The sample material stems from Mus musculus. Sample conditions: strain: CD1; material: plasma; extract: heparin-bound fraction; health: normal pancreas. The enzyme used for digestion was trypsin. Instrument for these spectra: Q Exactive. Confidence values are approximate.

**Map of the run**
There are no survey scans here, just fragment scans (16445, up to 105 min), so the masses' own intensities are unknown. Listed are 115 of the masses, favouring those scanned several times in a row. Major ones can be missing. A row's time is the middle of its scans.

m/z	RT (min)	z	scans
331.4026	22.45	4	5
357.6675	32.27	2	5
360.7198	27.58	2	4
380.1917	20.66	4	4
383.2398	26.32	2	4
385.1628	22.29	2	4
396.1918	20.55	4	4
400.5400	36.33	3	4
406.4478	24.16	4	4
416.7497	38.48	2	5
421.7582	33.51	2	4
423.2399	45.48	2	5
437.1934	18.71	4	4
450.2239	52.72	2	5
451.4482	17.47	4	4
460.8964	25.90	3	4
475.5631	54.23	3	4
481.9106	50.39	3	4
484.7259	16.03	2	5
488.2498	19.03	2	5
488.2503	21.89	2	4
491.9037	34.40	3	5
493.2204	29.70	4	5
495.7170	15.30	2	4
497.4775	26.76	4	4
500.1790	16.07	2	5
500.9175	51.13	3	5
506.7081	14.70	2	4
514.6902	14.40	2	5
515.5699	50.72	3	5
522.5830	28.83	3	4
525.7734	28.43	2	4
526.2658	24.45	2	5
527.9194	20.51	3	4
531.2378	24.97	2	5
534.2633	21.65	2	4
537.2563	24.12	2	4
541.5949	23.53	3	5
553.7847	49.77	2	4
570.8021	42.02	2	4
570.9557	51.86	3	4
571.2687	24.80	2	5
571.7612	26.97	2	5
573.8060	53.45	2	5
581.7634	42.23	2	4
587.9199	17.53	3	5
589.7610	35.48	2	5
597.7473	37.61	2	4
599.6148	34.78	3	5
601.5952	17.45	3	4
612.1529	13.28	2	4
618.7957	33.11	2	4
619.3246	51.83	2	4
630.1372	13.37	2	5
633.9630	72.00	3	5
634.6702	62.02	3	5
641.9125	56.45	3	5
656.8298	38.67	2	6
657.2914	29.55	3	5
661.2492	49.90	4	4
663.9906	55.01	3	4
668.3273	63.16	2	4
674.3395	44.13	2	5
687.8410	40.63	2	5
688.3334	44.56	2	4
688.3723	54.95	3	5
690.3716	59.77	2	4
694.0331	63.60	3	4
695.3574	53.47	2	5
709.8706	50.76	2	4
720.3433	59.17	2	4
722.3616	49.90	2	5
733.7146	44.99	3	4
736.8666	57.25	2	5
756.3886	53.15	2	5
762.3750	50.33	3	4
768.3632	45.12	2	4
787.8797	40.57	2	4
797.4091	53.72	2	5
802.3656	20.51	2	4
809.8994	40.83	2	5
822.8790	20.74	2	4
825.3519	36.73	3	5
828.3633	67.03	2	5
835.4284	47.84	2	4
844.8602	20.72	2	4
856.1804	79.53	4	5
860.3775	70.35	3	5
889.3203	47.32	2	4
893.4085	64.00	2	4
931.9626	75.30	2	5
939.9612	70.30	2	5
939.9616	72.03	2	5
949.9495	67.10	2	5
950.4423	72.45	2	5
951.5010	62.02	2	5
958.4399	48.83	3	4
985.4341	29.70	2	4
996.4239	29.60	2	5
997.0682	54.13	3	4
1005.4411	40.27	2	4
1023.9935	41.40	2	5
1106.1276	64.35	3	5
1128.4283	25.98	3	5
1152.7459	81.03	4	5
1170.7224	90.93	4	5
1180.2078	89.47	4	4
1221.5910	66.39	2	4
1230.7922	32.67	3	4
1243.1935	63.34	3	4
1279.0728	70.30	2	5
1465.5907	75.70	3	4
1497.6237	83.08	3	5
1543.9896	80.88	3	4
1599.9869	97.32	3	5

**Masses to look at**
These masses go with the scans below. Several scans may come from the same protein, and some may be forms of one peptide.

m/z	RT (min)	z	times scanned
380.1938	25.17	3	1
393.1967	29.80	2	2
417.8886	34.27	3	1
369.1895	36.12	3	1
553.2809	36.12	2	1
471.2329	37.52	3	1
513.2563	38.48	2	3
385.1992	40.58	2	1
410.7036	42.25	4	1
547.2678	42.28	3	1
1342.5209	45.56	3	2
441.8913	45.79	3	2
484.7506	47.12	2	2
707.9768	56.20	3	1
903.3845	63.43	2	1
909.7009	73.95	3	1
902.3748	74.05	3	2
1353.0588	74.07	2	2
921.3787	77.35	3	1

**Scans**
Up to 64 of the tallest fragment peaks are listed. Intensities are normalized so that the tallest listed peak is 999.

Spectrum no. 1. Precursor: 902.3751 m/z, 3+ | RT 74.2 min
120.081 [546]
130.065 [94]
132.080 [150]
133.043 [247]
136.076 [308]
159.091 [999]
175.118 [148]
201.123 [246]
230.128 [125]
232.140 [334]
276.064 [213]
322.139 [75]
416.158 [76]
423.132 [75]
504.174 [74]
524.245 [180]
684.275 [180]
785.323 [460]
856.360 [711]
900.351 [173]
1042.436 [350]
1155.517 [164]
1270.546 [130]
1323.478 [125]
Matched peaks:
Imm-F: 120.08
a1: 133.04
Imm-Y: 136.08
Imm-W: 159.09
y1: 175.12
y2: 232.14
internal C[+57.0215]D: 276.06
internal TGY: 322.14
b4: 416.16
internal FC[+57.0215]D: 423.13
internal C[+57.0215]DLD: 504.17
y4: 524.25
y5: 684.28
y6: 785.32
y7: 856.36
b8: 900.35
y8: 1042.44
y9: 1155.52
y10: 1270.55
Leading candidate: C[+57.0215]PTGYTGYFC[+57.0215]DLDLWATC[+57.0215]YEGR - 99%
Source protein: Coagulation factor XII (F12, Q80YC5)

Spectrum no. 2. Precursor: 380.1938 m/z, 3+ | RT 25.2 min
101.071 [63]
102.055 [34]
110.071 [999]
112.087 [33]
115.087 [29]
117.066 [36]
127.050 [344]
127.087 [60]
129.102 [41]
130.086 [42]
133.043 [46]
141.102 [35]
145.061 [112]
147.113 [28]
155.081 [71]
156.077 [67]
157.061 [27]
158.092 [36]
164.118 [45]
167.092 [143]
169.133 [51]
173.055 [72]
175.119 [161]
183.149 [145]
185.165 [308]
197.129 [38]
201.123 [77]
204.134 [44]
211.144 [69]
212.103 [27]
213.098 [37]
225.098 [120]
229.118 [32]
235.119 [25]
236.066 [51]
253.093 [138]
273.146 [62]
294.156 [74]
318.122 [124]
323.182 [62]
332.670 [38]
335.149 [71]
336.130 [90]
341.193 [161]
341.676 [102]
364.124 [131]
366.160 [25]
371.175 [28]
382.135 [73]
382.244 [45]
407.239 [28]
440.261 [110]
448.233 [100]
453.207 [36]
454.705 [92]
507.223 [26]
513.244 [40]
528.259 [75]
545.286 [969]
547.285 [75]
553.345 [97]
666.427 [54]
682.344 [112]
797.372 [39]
Matched peaks:
Imm-E: 102.06
Imm-H: 110.07
Imm-R-NH3: 112.09
Imm-C(cam): 133.04
y1-NH3: 158.09
y1: 175.12
internal PL-CO: 183.15
a2: 185.17
internal VE-CO: 201.12
internal PL: 211.14
internal DH-CO: 225.10
internal VE: 229.12
internal HP: 235.12
internal DH: 253.09
y4^2+: 273.15
y2-NH3: 318.12
y2: 335.15
y5^2+: 341.68
internal EDH-H2O: 364.12
internal PLC[+57.0215]: 371.18
internal EDH: 382.14
y3: 448.23
y7-H2O^2+: 454.71
y8^2+: 513.24
y4-NH3: 528.26
y4: 545.29
y5: 682.34
y6: 797.37
Leading candidate: LVEDHPLC[+57.0215]R - 99%
Source protein: Coagulation factor XII (F12, Q80YC5)

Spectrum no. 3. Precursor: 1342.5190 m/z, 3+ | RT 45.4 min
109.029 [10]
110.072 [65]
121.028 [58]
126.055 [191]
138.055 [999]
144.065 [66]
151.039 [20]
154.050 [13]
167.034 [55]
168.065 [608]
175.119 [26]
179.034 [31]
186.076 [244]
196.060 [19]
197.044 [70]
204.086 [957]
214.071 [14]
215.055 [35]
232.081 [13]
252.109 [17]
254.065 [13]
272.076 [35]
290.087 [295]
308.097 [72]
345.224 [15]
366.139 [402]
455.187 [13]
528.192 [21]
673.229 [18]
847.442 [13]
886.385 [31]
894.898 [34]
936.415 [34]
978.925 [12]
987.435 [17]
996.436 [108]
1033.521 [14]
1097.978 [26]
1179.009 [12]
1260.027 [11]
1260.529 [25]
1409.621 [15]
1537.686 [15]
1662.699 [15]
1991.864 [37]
Matched peaks:
Imm-H: 110.07
HexNAc fragment: 138.06
HexNAc fragment: 144.07
HexNAc-2H2O: 168.07
y1: 175.12
HexNAc-H2O: 186.08
HexNAc: 204.09
b2: 252.11
NeuGc-H2O: 290.09
NeuGc: 308.10
y3: 345.22
HexHexNAc: 366.14
Hex2HexNAc: 528.19
y7: 847.44
Y0^2+: 894.90
Y1^2+: 996.44
y8: 1033.52
Y2^2+: 1097.98
Y3^2+: 1179.01
Y4^2+: 1260.03
Y4^2+ 13C: 1260.53
y11: 1409.62
y12: 1537.69
Y1: 1991.86
Leading candidate: HN[+2236.7623]QSC[+57.0215]EWC[+57.0215]QTLAVR - 90%
Source protein: Coagulation factor XII (F12, Q80YC5)

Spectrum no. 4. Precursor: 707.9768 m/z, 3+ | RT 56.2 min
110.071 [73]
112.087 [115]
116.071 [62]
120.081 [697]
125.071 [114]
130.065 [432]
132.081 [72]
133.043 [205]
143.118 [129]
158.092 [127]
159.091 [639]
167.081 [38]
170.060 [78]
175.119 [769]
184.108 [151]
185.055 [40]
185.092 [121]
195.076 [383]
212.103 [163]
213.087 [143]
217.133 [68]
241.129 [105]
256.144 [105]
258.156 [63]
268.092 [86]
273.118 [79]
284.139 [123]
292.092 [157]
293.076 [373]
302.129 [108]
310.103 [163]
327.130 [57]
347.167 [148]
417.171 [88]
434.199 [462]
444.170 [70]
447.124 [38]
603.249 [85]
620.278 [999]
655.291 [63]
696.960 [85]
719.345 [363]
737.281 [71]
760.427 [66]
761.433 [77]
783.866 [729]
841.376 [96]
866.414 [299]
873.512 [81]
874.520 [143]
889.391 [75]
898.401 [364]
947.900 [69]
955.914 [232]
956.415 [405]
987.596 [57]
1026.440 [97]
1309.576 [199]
Matched peaks:
Imm-R-NH3: 112.09
Imm-F: 120.08
Imm-C(cam): 133.04
y1-NH3: 158.09
Imm-W: 159.09
y1: 175.12
a2: 184.11
internal PD-CO: 185.09
b2-NH3: 195.08
b2: 212.10
internal PD: 213.09
internal PW-CO: 256.14
internal TR: 258.16
y2-NH3: 273.12
internal PW: 284.14
y5-NH3^2+: 302.13
b3-NH3: 310.10
b3: 327.13
y3: 347.17
y4-NH3: 417.17
y4: 434.20
internal PWC[+57.0215]: 444.17
y5-NH3: 603.25
y5: 620.28
y10^2+: 655.29
y6: 719.35
y12^2+: 783.87
y13^2+: 841.38
y7: 866.41
y14-H2O^2+: 889.39
y14^2+: 898.40
y15^2+: 955.91
y15^2+ 13C: 956.42
y8: 1026.44
y10: 1309.58
Leading candidate: NPDNDTRPWC[+57.0215]FVWSGDR - 99%
Source protein: Coagulation factor XII (F12, Q80YC5)

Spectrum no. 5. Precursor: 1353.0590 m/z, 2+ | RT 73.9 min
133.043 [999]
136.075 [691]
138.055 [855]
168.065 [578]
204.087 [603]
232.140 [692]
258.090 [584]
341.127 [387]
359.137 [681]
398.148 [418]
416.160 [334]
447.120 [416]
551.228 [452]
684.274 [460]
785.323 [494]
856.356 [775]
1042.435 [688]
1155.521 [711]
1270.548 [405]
The same neutral mass as scan 1, at another charge and at about the same time. Recurring here: that scan's b4, y2, y5, y6, y7, y8, y9 and y10.
Matched peaks:
a1: 133.04
Imm-Y: 136.08
y2: 232.14
b2: 258.09
b3-H2O: 341.13
b3: 359.14
b4-H2O: 398.15
b4: 416.16
y5: 684.27
y6: 785.32
y7: 856.36
y8: 1042.44
y9: 1155.52
y10: 1270.55
Leading candidate: C[+57.0215]PTGYTGYFC[+57.0215]DLDLWATC[+57.0215]YEGR - 90%
Source protein: Coagulation factor XII (F12, Q80YC5)

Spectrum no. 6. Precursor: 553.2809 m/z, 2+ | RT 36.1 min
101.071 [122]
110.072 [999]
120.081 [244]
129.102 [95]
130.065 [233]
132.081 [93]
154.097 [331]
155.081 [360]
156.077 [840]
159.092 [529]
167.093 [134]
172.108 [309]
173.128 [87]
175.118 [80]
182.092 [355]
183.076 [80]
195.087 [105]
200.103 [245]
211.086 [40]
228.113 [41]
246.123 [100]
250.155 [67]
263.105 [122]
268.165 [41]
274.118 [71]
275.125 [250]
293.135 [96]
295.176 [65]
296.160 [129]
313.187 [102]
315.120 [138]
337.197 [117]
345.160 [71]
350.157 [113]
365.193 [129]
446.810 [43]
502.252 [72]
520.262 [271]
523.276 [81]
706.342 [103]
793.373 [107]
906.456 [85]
Matched peaks:
a1: 101.07
Imm-H: 110.07
y1: 156.08
Imm-W: 159.09
internal GH-CO: 167.09
a2: 172.11
b2-H2O: 182.09
b2-NH3: 183.08
internal GH: 195.09
b2: 200.10
internal SW-CO: 246.12
internal SW: 274.12
y2-H2O: 275.13
y2: 293.14
b3-H2O: 295.18
b3-NH3: 296.16
b3: 313.19
y3: 350.16
internal GLGH: 365.19
y5: 520.26
y6: 706.34
y7: 793.37
y8: 906.46
Leading candidate: QALSWGLGHH - 99%
Source protein: Coagulation factor XII (F12, Q80YC5)

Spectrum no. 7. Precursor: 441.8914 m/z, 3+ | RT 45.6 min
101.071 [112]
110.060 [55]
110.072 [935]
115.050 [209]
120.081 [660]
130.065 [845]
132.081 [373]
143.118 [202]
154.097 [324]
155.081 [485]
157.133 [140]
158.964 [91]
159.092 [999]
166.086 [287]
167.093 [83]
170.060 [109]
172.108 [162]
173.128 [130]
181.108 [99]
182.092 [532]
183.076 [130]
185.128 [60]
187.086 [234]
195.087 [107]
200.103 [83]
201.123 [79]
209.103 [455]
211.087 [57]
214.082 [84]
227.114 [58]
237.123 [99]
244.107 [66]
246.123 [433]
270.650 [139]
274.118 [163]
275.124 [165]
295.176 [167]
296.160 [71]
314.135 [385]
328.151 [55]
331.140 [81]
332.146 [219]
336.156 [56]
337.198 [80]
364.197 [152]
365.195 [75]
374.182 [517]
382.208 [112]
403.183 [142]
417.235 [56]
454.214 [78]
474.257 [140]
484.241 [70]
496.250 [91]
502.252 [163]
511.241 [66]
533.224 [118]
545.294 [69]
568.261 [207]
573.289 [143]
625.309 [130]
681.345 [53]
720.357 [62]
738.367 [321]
Relative to scan 6, the neutral mass is about 218.11 Da heavier. Shared peaks include that scan's b2. Moved by the same mass: scan 6's y1 to 374.18 (y3 here), y2 to 511.24 (y4 here), y3 to 568.26 (y5 here), y5 to 738.37 (y7 here).
Matched peaks:
a1: 101.07
Imm-H: 110.07
Imm-F: 120.08
internal AL-CO: 157.13
Imm-W: 159.09
y1: 166.09
internal GH-CO: 167.09
a2: 172.11
internal LS-CO: 173.13
internal HA-CO: 181.11
b2-H2O: 182.09
b2-NH3: 183.08
internal AL: 185.13
internal GH: 195.09
b2: 200.10
internal LS: 201.12
internal HA: 209.10
y2: 237.12
internal WG: 244.11
internal SW-CO: 246.12
internal SW: 274.12
internal HH: 275.12
b3-H2O: 295.18
b3-NH3: 296.16
internal SWG: 331.14
internal GHH: 332.15
internal GLGH: 365.20
y3: 374.18
b4-H2O: 382.21
internal GHHA: 403.18
y4: 511.24
y5: 568.26
b6-H2O: 625.31
y6: 681.35
y7: 738.37
Leading candidate: QALSWGLGHHAF - 99%
Source protein: Coagulation factor XII (F12, Q80YC5)

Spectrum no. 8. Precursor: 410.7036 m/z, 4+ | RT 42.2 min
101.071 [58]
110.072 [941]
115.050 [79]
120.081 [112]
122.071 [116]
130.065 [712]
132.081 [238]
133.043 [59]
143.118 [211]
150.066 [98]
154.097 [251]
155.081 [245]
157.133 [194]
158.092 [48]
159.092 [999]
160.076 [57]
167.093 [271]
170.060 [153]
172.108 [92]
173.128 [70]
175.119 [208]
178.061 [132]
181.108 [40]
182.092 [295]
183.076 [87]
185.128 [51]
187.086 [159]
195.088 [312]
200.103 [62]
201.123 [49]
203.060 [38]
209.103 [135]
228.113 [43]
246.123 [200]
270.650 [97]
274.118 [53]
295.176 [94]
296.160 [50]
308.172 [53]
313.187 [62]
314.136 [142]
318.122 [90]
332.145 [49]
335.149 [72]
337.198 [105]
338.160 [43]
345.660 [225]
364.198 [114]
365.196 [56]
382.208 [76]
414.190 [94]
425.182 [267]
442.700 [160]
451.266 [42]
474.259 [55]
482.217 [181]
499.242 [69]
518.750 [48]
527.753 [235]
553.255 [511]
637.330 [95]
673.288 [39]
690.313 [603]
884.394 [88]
Relative to scan 7, this peptide measures about 316.13 Da heavier. Shared peaks include scan 7's b2. Moved by the same mass: that scan's y1 to 482.22 (y3 here), y2 to 553.26 (y4 here), y3 to 690.31 (y5 here), y5 to 884.39 (y7 here).
Matched peaks:
a1: 101.07
Imm-H: 110.07
Imm-F: 120.08
Imm-C(cam): 133.04
internal AL-CO: 157.13
y1-NH3: 158.09
Imm-W: 159.09
internal GH-CO: 167.09
a2: 172.11
internal LS-CO: 173.13
y1: 175.12
internal HA-CO: 181.11
b2-H2O: 182.09
b2-NH3: 183.08
internal AL: 185.13
internal GH: 195.09
b2: 200.10
internal LS: 201.12
internal HA: 209.10
internal SW-CO: 246.12
internal SW: 274.12
b3-H2O: 295.18
b3-NH3: 296.16
internal LGH: 308.17
b3: 313.19
y2-NH3: 318.12
internal GHH: 332.15
y2: 335.15
y5^2+: 345.66
internal GLGH: 365.20
b4-H2O: 382.21
y6^2+: 414.19
y7^2+: 442.70
y3: 482.22
y8^2+: 499.24
y9^2+: 527.75
y4: 553.26
y5-NH3: 673.29
y5: 690.31
y7: 884.39
Leading candidate: QALSWGLGHHAFC[+57.0215]R - 99%
Source protein: Coagulation factor XII (F12, Q80YC5)

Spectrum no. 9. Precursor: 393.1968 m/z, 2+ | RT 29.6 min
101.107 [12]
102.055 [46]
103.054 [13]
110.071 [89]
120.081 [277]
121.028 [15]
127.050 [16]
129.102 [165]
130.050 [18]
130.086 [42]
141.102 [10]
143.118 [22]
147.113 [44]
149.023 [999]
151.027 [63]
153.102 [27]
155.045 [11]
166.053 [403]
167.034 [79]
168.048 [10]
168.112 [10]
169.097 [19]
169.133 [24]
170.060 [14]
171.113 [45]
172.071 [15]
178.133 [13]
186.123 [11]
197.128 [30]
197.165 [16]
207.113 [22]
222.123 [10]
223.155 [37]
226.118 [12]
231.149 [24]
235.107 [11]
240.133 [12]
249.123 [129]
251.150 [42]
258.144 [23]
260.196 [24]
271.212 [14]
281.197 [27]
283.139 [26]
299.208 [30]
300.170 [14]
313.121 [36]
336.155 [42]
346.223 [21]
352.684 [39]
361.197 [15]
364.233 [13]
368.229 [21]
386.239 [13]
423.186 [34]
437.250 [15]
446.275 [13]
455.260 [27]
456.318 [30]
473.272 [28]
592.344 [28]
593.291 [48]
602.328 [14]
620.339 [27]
Matched peaks:
a1: 101.11
y1-CH4SO: 102.06
Imm-F: 120.08
y1: 166.05
b2-H2O: 168.11
b2-NH3: 169.10
b2: 186.12
internal GLS-H2O: 240.13
y2-CH4SO: 249.12
internal GLS: 258.14
a3: 271.21
b3-H2O: 281.20
b3: 299.21
y2: 313.12
y3-CH4SO: 336.16
precursor-CH4SO^2+: 361.20
b4-H2O: 368.23
b4: 386.24
y4-CH4SO: 423.19
b5-H2O: 455.26
b5: 473.27
a6: 592.34
y6-CH4SO: 593.29
b6-H2O: 602.33
b6: 620.34
Leading candidate: KGLSSFM[+15.9949] - 99%
Source protein: Coagulation factor XII (F12, Q80YC5)

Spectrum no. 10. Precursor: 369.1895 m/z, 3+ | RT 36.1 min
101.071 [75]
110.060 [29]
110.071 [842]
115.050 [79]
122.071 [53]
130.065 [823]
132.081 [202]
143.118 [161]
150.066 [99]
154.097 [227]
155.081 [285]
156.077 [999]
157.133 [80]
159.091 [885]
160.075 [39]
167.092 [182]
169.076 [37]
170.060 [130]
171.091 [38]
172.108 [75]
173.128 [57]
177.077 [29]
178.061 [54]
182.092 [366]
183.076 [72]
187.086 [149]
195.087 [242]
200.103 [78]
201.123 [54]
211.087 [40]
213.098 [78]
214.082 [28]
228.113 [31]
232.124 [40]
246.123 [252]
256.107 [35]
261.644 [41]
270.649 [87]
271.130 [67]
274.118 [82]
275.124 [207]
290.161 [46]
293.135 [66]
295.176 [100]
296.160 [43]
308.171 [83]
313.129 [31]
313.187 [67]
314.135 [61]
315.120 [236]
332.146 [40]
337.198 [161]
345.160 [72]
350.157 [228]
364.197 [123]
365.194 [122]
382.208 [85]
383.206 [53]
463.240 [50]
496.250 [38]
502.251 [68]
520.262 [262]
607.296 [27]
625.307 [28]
The same neutral mass as scan 6, in a different charge state and at about the same time. Shared peaks include scan 6's b2, b3, y1, y2, y3 and y5.
Matched peaks:
a1: 101.07
Imm-H: 110.07
y1: 156.08
Imm-W: 159.09
internal GH-CO: 167.09
a2: 172.11
internal LS-CO: 173.13
b2-H2O: 182.09
b2-NH3: 183.08
internal GH: 195.09
b2: 200.10
internal LS: 201.12
y4^2+: 232.12
internal SW-CO: 246.12
internal SW-H2O: 256.11
internal SW: 274.12
y2-H2O: 275.12
y2: 293.14
b3-H2O: 295.18
b3-NH3: 296.16
internal LGH: 308.17
b3: 313.19
y3-H2O: 332.15
y3: 350.16
internal GLGH: 365.19
b4-H2O: 382.21
y4: 463.24
y5: 520.26
b6-H2O: 625.31
Leading candidate: QALSWGLGHH - 99%
Source protein: Coagulation factor XII (F12, Q80YC5)

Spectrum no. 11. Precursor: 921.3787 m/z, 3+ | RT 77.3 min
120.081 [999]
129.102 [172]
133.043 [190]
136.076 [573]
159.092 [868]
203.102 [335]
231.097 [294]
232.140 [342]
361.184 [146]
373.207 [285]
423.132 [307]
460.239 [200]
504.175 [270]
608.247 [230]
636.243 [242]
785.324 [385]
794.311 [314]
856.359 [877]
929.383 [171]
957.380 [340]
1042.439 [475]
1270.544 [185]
Matched peaks:
Imm-F: 120.08
Imm-C(cam): 133.04
Imm-Y: 136.08
Imm-W: 159.09
y2: 232.14
y3: 361.18
internal FC[+57.0215]D: 423.13
internal C[+57.0215]DLD: 504.18
a5: 608.25
b5: 636.24
y6: 785.32
b7: 794.31
y7: 856.36
a8: 929.38
b8: 957.38
y8: 1042.44
y10: 1270.54
Leading candidate: [+57.0215]-C[+57.0215]PTGYTGYFC[+57.0215]DLDLWATC[+57.0215]YEGR - 40%; alternatively none of these - 60%
Source protein: Coagulation factor XII (F12, Q80YC5), if the peptide is right

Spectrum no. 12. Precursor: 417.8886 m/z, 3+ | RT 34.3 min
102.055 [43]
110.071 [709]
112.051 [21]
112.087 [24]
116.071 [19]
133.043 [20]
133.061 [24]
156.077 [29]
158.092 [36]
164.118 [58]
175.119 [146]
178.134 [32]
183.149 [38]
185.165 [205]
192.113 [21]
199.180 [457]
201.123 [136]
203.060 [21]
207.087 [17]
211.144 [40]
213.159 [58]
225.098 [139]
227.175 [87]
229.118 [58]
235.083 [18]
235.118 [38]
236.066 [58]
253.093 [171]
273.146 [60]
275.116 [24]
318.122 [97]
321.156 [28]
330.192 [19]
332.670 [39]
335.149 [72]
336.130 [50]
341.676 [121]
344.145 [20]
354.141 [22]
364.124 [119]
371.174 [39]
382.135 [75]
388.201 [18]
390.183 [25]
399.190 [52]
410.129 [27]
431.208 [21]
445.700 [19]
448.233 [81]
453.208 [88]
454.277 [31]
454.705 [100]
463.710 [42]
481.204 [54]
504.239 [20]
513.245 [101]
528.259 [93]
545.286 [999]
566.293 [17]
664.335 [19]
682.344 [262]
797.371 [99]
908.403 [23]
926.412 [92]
Against scan 2, this peptide measures about 113.08 Da heavier. Recurring here: scan 2's y2, y3, y4, y4^2+, y5, y5^2+, y6 and y8^2+.
Matched peaks:
Imm-E: 102.06
Imm-H: 110.07
Imm-R-NH3: 112.09
Imm-C(cam): 133.04
y1-NH3: 158.09
y1: 175.12
internal PL-CO: 183.15
internal LV-CO: 185.17
a2: 199.18
internal VE-CO: 201.12
internal PL: 211.14
internal LV: 213.16
internal DH-CO: 225.10
b2: 227.18
internal VE: 229.12
internal HP: 235.12
internal DH: 253.09
y4^2+: 273.15
y2-NH3: 318.12
y2: 335.15
y5^2+: 341.68
internal VED: 344.15
internal EDH-H2O: 364.12
internal PLC[+57.0215]: 371.17
internal EDH: 382.14
y6-H2O^2+: 390.18
y6^2+: 399.19
y3-NH3: 431.21
y3: 448.23
y7-H2O^2+: 454.71
y7^2+: 463.71
internal VEDH: 481.20
y8-H2O^2+: 504.24
y8^2+: 513.25
y4-NH3: 528.26
y4: 545.29
y5: 682.34
y6: 797.37
y7-H2O: 908.40
y7: 926.41
Leading candidate: LLVEDHPLC[+57.0215]R - 99%
Source protein: Coagulation factor XII (F12, Q80YC5)

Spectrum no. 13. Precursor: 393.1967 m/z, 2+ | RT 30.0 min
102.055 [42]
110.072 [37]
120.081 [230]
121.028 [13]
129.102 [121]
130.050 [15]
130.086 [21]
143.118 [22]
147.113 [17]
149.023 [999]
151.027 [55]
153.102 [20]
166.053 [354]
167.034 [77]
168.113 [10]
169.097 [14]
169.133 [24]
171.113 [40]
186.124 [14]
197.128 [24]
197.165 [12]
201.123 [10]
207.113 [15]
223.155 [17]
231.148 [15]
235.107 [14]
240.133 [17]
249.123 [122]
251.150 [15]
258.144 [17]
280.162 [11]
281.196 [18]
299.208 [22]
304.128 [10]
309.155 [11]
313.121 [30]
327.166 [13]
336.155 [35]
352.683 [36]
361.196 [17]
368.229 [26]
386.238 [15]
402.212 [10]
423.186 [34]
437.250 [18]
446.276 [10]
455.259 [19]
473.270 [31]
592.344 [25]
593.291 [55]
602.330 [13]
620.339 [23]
The same precursor as scan 9 and at about the same time. Recurring here: scan 9's b2, b3, b4, b5, b6, y1 and y2.
Matched peaks:
y1-CH4SO: 102.06
Imm-F: 120.08
y1: 166.05
b2-H2O: 168.11
b2-NH3: 169.10
b2: 186.12
internal GLS-H2O: 240.13
y2-CH4SO: 249.12
internal GLS: 258.14
b3-H2O: 281.20
b3: 299.21
y2: 313.12
y3-CH4SO: 336.16
precursor-CH4SO^2+: 361.20
b4-H2O: 368.23
b4: 386.24
y4-CH4SO: 423.19
b5-H2O: 455.26
b5: 473.27
a6: 592.34
y6-CH4SO: 593.29
b6-H2O: 602.33
b6: 620.34
Leading candidate: KGLSSFM[+15.9949] - 99%
Source protein: Coagulation factor XII (F12, Q80YC5)

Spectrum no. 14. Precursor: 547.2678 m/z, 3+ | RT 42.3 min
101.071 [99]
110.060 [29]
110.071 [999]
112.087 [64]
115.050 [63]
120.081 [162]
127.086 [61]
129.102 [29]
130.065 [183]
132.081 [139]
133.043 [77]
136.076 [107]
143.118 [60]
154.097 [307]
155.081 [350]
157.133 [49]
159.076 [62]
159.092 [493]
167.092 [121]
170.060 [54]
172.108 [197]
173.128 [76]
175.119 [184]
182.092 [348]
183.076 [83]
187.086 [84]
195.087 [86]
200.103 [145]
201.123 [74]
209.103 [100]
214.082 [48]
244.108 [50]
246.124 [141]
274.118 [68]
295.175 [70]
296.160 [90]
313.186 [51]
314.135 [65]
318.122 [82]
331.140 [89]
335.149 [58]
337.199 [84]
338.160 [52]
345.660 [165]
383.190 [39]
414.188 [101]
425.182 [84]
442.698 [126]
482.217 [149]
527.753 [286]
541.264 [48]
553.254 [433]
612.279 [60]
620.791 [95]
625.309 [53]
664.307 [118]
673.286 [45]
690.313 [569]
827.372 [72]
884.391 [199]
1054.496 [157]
Same neutral mass as scan 8, in a different charge state and at about the same time. Recurring here: that scan's y3, y4, y5, y5^2+, y6^2+, y7, y7^2+ and y9^2+.
Matched peaks:
a1: 101.07
Imm-H: 110.07
Imm-R-NH3: 112.09
Imm-F: 120.08
Imm-C(cam): 133.04
Imm-W: 159.09
internal GH-CO: 167.09
a2: 172.11
internal LS-CO: 173.13
y1: 175.12
b2-H2O: 182.09
b2-NH3: 183.08
internal GH: 195.09
b2: 200.10
internal LS: 201.12
internal HA: 209.10
internal WG: 244.11
internal SW-CO: 246.12
internal SW: 274.12
b3-H2O: 295.18
b3-NH3: 296.16
b3: 313.19
y2-NH3: 318.12
internal SWG: 331.14
y2: 335.15
y5^2+: 345.66
b4-NH3: 383.19
y6^2+: 414.19
y7^2+: 442.70
y3: 482.22
y9^2+: 527.75
precursor-H2O^3+: 541.26
y4: 553.25
y10-NH3^2+: 612.28
y10^2+: 620.79
b6-H2O: 625.31
y11^2+: 664.31
y5-NH3: 673.29
y5: 690.31
y6: 827.37
y7: 884.39
y9: 1054.50
Leading candidate: QALSWGLGHHAFC[+57.0215]R - 99%
Source protein: Coagulation factor XII (F12, Q80YC5)

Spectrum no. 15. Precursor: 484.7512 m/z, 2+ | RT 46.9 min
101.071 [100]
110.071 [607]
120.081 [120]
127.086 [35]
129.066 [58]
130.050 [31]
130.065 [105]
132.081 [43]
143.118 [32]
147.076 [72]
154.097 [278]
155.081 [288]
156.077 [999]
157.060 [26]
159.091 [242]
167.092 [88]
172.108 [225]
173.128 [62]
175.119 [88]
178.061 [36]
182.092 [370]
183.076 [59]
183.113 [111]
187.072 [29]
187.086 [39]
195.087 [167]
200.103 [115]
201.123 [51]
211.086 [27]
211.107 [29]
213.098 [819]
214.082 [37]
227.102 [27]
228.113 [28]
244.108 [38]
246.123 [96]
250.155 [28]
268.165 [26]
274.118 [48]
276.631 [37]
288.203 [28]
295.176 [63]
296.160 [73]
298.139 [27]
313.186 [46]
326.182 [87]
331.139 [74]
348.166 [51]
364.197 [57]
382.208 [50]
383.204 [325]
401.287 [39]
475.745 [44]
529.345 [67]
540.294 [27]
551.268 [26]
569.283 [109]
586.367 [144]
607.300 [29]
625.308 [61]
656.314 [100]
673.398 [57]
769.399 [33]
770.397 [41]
Relative to scan 10, the neutral mass is about 137.06 Da lighter. Recurring here: that scan's b2, b3 and y1. Shifted by that mass: scan 10's y3 to 213.10 (y2 here), y4 to 326.18 (y3 here), y5 to 383.20 (y4 here).
Matched peaks:
a1: 101.07
Imm-H: 110.07
y1: 156.08
Imm-W: 159.09
a2: 172.11
internal LS-CO: 173.13
b2-H2O: 182.09
b2-NH3: 183.08
internal LS-H2O: 183.11
y2-H2O: 195.09
b2: 200.10
internal LS: 201.12
y2: 213.10
internal WG: 244.11
internal SW-CO: 246.12
internal SW: 274.12
b3-H2O: 295.18
b3-NH3: 296.16
b3: 313.19
y3: 326.18
internal SWG: 331.14
b4-H2O: 382.21
y4: 383.20
precursor-H2O^2+: 475.75
y5: 569.28
b6-H2O: 625.31
y6: 656.31
y7: 769.40
Leading candidate: QALSWGLGH - 99%
Source protein: Coagulation factor XII (F12, Q80YC5)

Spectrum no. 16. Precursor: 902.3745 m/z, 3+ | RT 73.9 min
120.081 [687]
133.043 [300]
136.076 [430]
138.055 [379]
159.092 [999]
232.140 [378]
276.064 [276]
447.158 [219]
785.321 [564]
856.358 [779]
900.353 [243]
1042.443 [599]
The same neutral mass as scan 5, at another charge and at about the same time. Shared peaks include that scan's y2, y6, y7 and y8.
Matched peaks:
Imm-F: 120.08
a1: 133.04
Imm-Y: 136.08
Imm-W: 159.09
y2: 232.14
internal C[+57.0215]D: 276.06
y6: 785.32
y7: 856.36
b8: 900.35
y8: 1042.44
Leading candidate: C[+57.0215]PTGYTGYFC[+57.0215]DLDLWATC[+57.0215]YEGR - 60%; alternatively none of these - 40%
Source protein: Coagulation factor XII (F12, Q80YC5), if the peptide is right

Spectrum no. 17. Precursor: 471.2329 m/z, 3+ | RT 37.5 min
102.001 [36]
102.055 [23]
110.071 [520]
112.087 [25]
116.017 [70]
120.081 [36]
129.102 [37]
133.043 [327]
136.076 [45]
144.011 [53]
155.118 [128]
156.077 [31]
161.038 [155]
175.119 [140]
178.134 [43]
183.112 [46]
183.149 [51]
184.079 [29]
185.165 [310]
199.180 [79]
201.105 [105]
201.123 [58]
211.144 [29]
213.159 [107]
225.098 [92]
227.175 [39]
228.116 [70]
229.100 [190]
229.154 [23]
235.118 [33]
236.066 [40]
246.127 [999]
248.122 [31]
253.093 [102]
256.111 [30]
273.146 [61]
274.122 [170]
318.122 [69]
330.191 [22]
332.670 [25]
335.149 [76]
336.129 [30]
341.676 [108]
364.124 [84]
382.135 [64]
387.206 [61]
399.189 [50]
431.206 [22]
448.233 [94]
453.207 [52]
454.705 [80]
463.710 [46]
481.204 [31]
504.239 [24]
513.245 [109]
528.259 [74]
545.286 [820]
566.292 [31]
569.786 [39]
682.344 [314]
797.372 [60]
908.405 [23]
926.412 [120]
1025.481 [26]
Compared with scan 12, this peptide measures about 160.03 Da heavier. Recurring here: scan 12's y4^2+, y5, y5^2+, y6, y6^2+, y7, y7^2+ and y8^2+. Shifted by that mass: that scan's b2 to 387.21 (b3 here).
Matched peaks:
Imm-E: 102.06
Imm-H: 110.07
Imm-R-NH3: 112.09
a1: 133.04
y1: 175.12
internal PL-CO: 183.15
internal LV-CO: 185.17
internal LL-CO: 199.18
internal PL: 211.14
internal LV: 213.16
internal DH-CO: 225.10
internal LL: 227.18
internal HP: 235.12
a2: 246.13
internal DH: 253.09
b2-H2O: 256.11
y4^2+: 273.15
b2: 274.12
y2-NH3: 318.12
y2: 335.15
y5^2+: 341.68
internal EDH-H2O: 364.12
internal EDH: 382.14
b3: 387.21
y6^2+: 399.19
y3-NH3: 431.21
y3: 448.23
y7-H2O^2+: 454.71
y7^2+: 463.71
internal VEDH: 481.20
y8-H2O^2+: 504.24
y8^2+: 513.25
y4-NH3: 528.26
y4: 545.29
y9^2+: 569.79
y5: 682.34
y6: 797.37
y7-H2O: 908.41
y7: 926.41
y8: 1025.48
Leading candidate: C[+57.0215]LLVEDHPLC[+57.0215]R - 99%
Source protein: Coagulation factor XII (F12, Q80YC5)

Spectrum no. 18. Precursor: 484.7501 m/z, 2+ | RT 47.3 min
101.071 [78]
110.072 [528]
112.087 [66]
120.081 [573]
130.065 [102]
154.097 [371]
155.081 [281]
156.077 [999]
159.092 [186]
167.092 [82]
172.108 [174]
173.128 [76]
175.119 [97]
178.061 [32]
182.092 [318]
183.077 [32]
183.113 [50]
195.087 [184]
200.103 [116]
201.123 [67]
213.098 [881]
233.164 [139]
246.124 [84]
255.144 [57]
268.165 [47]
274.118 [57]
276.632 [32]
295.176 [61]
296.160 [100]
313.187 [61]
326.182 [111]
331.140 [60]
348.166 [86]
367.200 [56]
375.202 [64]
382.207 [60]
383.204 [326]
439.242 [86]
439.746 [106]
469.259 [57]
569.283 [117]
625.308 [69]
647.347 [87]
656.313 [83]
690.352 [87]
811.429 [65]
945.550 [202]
Same precursor as scan 15 and at about the same time. Recurring here: that scan's b2, b3, y1, y2, y3, y4, y5 and y6.
Matched peaks:
a1: 101.07
Imm-H: 110.07
y1: 156.08
Imm-W: 159.09
a2: 172.11
internal LS-CO: 173.13
b2-H2O: 182.09
b2-NH3: 183.08
internal LS-H2O: 183.11
y2-H2O: 195.09
b2: 200.10
internal LS: 201.12
y2: 213.10
internal SW-CO: 246.12
internal SW: 274.12
b3-H2O: 295.18
b3-NH3: 296.16
b3: 313.19
y3: 326.18
internal SWG: 331.14
b4-H2O: 382.21
y4: 383.20
y5: 569.28
b6-H2O: 625.31
y6: 656.31
Leading candidate: QALSWGLGH - 99%
Source protein: Coagulation factor XII (F12, Q80YC5)

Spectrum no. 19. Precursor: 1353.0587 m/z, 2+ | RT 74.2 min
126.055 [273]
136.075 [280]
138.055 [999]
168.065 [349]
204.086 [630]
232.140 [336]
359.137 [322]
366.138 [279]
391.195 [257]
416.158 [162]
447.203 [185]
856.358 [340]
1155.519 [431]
Same precursor as scan 5 and at about the same time. Shared peaks include that scan's b3, b4, y2, y7 and y9.
Matched peaks:
Imm-Y: 136.08
y2: 232.14
b3: 359.14
b4: 416.16
y7: 856.36
y9: 1155.52
Leading candidate: C[+57.0215]PTGYTGYFC[+57.0215]DLDLWATC[+57.0215]YEGR - 60%; alternatively none of these - 40%
Source protein: Coagulation factor XII (F12, Q80YC5), if the peptide is right

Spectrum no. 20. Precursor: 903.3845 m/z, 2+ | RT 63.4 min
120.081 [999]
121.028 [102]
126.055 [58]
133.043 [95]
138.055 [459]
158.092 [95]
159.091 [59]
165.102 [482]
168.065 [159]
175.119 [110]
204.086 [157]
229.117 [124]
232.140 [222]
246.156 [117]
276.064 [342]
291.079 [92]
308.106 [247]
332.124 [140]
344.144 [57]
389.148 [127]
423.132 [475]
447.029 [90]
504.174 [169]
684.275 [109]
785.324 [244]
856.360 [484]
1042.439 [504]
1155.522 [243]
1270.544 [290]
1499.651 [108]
Relative to scan 5, this peptide measures about 899.35 Da lighter. The peaks in common include that scan's y2, y5, y6, y7, y8, y9 and y10.
Matched peaks:
Imm-F: 120.08
Imm-C(cam): 133.04
y1-NH3: 158.09
Imm-W: 159.09
y1: 175.12
internal DL: 229.12
y2: 232.14
internal C[+57.0215]D: 276.06
b2: 308.11
internal DLD: 344.14
internal C[+57.0215]DL: 389.15
b3: 423.13
internal C[+57.0215]DLD: 504.17
y5: 684.28
y6: 785.32
y7: 856.36
y8: 1042.44
y9: 1155.52
y10: 1270.54
Leading candidate: FC[+57.0215]DLDLWATC[+57.0215]YEGR - 99%
Source protein: Coagulation factor XII (F12, Q80YC5)

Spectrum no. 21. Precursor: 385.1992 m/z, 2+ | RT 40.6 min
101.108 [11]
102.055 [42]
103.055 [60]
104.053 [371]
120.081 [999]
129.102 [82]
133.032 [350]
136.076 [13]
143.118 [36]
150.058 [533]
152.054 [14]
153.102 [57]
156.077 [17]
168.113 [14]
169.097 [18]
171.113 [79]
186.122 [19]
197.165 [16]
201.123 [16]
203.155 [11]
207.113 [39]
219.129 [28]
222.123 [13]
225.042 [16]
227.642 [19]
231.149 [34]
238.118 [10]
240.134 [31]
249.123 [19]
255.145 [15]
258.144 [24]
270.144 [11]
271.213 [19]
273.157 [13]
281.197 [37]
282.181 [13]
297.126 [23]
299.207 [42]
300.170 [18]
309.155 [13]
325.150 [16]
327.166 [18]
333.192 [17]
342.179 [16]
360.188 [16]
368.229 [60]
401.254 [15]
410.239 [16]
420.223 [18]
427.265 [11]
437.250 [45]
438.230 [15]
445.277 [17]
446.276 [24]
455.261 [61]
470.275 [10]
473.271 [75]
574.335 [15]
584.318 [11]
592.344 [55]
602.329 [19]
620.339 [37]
Compared with scan 13, this peptide measures about 16.00 Da lighter. Recurring here: scan 13's b2, b3, b5 and b6. Moved by the same mass: that scan's y1 to 150.06, y2 to 297.13.
Matched peaks:
a1: 101.11
Imm-M: 104.05
Imm-F: 120.08
internal GL-CO: 143.12
y1: 150.06
b2-H2O: 168.11
b2-NH3: 169.10
internal GL: 171.11
b2: 186.12
internal LS: 201.12
internal GLS-H2O: 240.13
internal GLS: 258.14
a3: 271.21
b3-H2O: 281.20
b3-NH3: 282.18
y2: 297.13
b3: 299.21
b4-H2O: 368.23
a5: 445.28
b5-H2O: 455.26
b5: 473.27
a6: 592.34
b6-H2O: 602.33
b6: 620.34
Leading candidate: KGLSSFM - 85%; alternatively none of these - 15%
Source protein: Coagulation factor XII (F12, Q80YC5)

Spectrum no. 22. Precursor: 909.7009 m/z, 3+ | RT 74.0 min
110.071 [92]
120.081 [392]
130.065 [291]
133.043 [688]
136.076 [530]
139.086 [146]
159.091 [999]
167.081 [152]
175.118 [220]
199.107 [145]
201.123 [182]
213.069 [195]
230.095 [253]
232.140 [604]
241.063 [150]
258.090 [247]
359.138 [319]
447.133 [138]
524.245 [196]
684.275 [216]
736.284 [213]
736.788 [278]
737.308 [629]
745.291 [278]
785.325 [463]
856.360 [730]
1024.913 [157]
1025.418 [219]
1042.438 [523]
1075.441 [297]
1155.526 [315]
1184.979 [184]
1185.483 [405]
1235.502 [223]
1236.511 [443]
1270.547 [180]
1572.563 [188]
Against scan 1, the neutral mass is about 21.98 Da heavier. The peaks in common include that scan's y2, y4, y5, y6, y7, y8, y9 and y10.
Matched peaks:
Imm-F: 120.08
a1: 133.04
Imm-Y: 136.08
Imm-W: 159.09
y1: 175.12
internal PT: 199.11
a2: 230.10
y2: 232.14
b2: 258.09
b3: 359.14
y4: 524.25
y5: 684.28
y6: 785.33
y7: 856.36
y8-NH3: 1025.42
y8: 1042.44
y9: 1155.53
y19^2+: 1184.98
y19^2+ 13C: 1185.48
y20^2+: 1235.50
y10: 1270.55
b13: 1572.56
Leading candidate: C[+57.0215]PTGYTGYFC[+57.0215]DLDLWATC[+57.0215]YEGR + a sodium ion in place of a proton (+21.982 Da) (site open) - 90%
Source protein: Coagulation factor XII (F12, Q80YC5)

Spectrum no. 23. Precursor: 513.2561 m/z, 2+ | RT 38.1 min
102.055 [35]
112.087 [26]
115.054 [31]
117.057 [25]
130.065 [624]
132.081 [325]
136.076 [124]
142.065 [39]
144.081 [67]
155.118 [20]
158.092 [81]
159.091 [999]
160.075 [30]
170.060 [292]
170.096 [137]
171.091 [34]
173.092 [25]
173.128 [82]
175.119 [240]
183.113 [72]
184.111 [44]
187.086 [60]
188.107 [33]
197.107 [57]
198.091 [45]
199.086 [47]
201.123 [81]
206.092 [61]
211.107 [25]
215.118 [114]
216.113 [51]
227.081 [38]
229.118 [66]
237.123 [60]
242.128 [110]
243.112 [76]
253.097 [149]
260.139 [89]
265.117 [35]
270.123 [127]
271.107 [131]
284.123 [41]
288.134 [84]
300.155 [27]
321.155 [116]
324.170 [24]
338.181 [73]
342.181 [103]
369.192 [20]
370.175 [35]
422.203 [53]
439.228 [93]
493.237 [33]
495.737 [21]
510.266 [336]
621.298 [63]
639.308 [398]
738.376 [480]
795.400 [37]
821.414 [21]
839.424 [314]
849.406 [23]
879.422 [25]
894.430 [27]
Matched peaks:
Imm-E: 102.06
Imm-R-NH3: 112.09
Imm-Y: 136.08
y1-NH3: 158.09
Imm-W: 159.09
internal AT: 173.09
internal TV-CO: 173.13
y1: 175.12
internal TV-H2O: 183.11
internal TV: 201.12
internal VE-H2O: 211.11
internal VE: 229.12
internal TY-CO: 237.12
a2: 260.14
internal TY: 265.12
b2-H2O: 270.12
b2: 288.13
internal VEA: 300.16
y2-NH3: 321.16
y2: 338.18
b3-H2O: 369.19
y3-NH3: 422.20
y3: 439.23
y4-NH3: 493.24
y4: 510.27
y5-H2O: 621.30
y5: 639.31
y6: 738.38
y7-H2O: 821.41
y7: 839.42
Leading candidate: WTVEATYR - 99%
Source protein: Coagulation factor XII (F12, Q80YC5)

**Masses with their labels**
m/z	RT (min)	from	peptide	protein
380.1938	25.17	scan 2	LVEDHPLC[+57.0215]R	F12
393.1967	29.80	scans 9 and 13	KGLSSFM[+15.9949]	F12
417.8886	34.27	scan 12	LLVEDHPLC[+57.0215]R	F12
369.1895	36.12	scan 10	QALSWGLGHH	F12
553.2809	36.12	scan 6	QALSWGLGHH	F12
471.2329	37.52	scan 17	C[+57.0215]LLVEDHPLC[+57.0215]R	F12
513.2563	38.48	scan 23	WTVEATYR	F12
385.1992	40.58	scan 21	KGLSSFM	F12
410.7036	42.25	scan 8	QALSWGLGHHAFC[+57.0215]R	F12
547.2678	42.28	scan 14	QALSWGLGHHAFC[+57.0215]R	F12
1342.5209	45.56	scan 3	HN[+2236.7623]QSC[+57.0215]EWC[+57.0215]QTLAVR	F12
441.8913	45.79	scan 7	QALSWGLGHHAF	F12
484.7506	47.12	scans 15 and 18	QALSWGLGH	F12
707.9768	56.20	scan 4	NPDNDTRPWC[+57.0215]FVWSGDR	F12
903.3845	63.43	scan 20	FC[+57.0215]DLDLWATC[+57.0215]YEGR	F12
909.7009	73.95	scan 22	C[+57.0215]PTGYTGYFC[+57.0215]DLDLWATC[+57.0215]YEGR, carrying a sodium ion in place of a proton (+21.982 Da) at an undetermined site	F12
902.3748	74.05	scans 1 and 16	C[+57.0215]PTGYTGYFC[+57.0215]DLDLWATC[+57.0215]YEGR	F12
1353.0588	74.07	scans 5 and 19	C[+57.0215]PTGYTGYFC[+57.0215]DLDLWATC[+57.0215]YEGR	F12
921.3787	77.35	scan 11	[+57.0215]-C[+57.0215]PTGYTGYFC[+57.0215]DLDLWATC[+57.0215]YEGR (only a guess)	F12, if the peptide is right

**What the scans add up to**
- Scans 1, 2, 3, 4, 5, 6, 7, 8, 9, 10, 12, 13, 14, 15, 17, 18, 20, 21, 22 and 23: 13 peptides of Coagulation factor XII (F12, Q80YC5). These scans cover residues 189-221, 241-248, 254-284, 347-353 and 414-427 of its 597 residues. Scans 11, 16 and 19 may belong here too.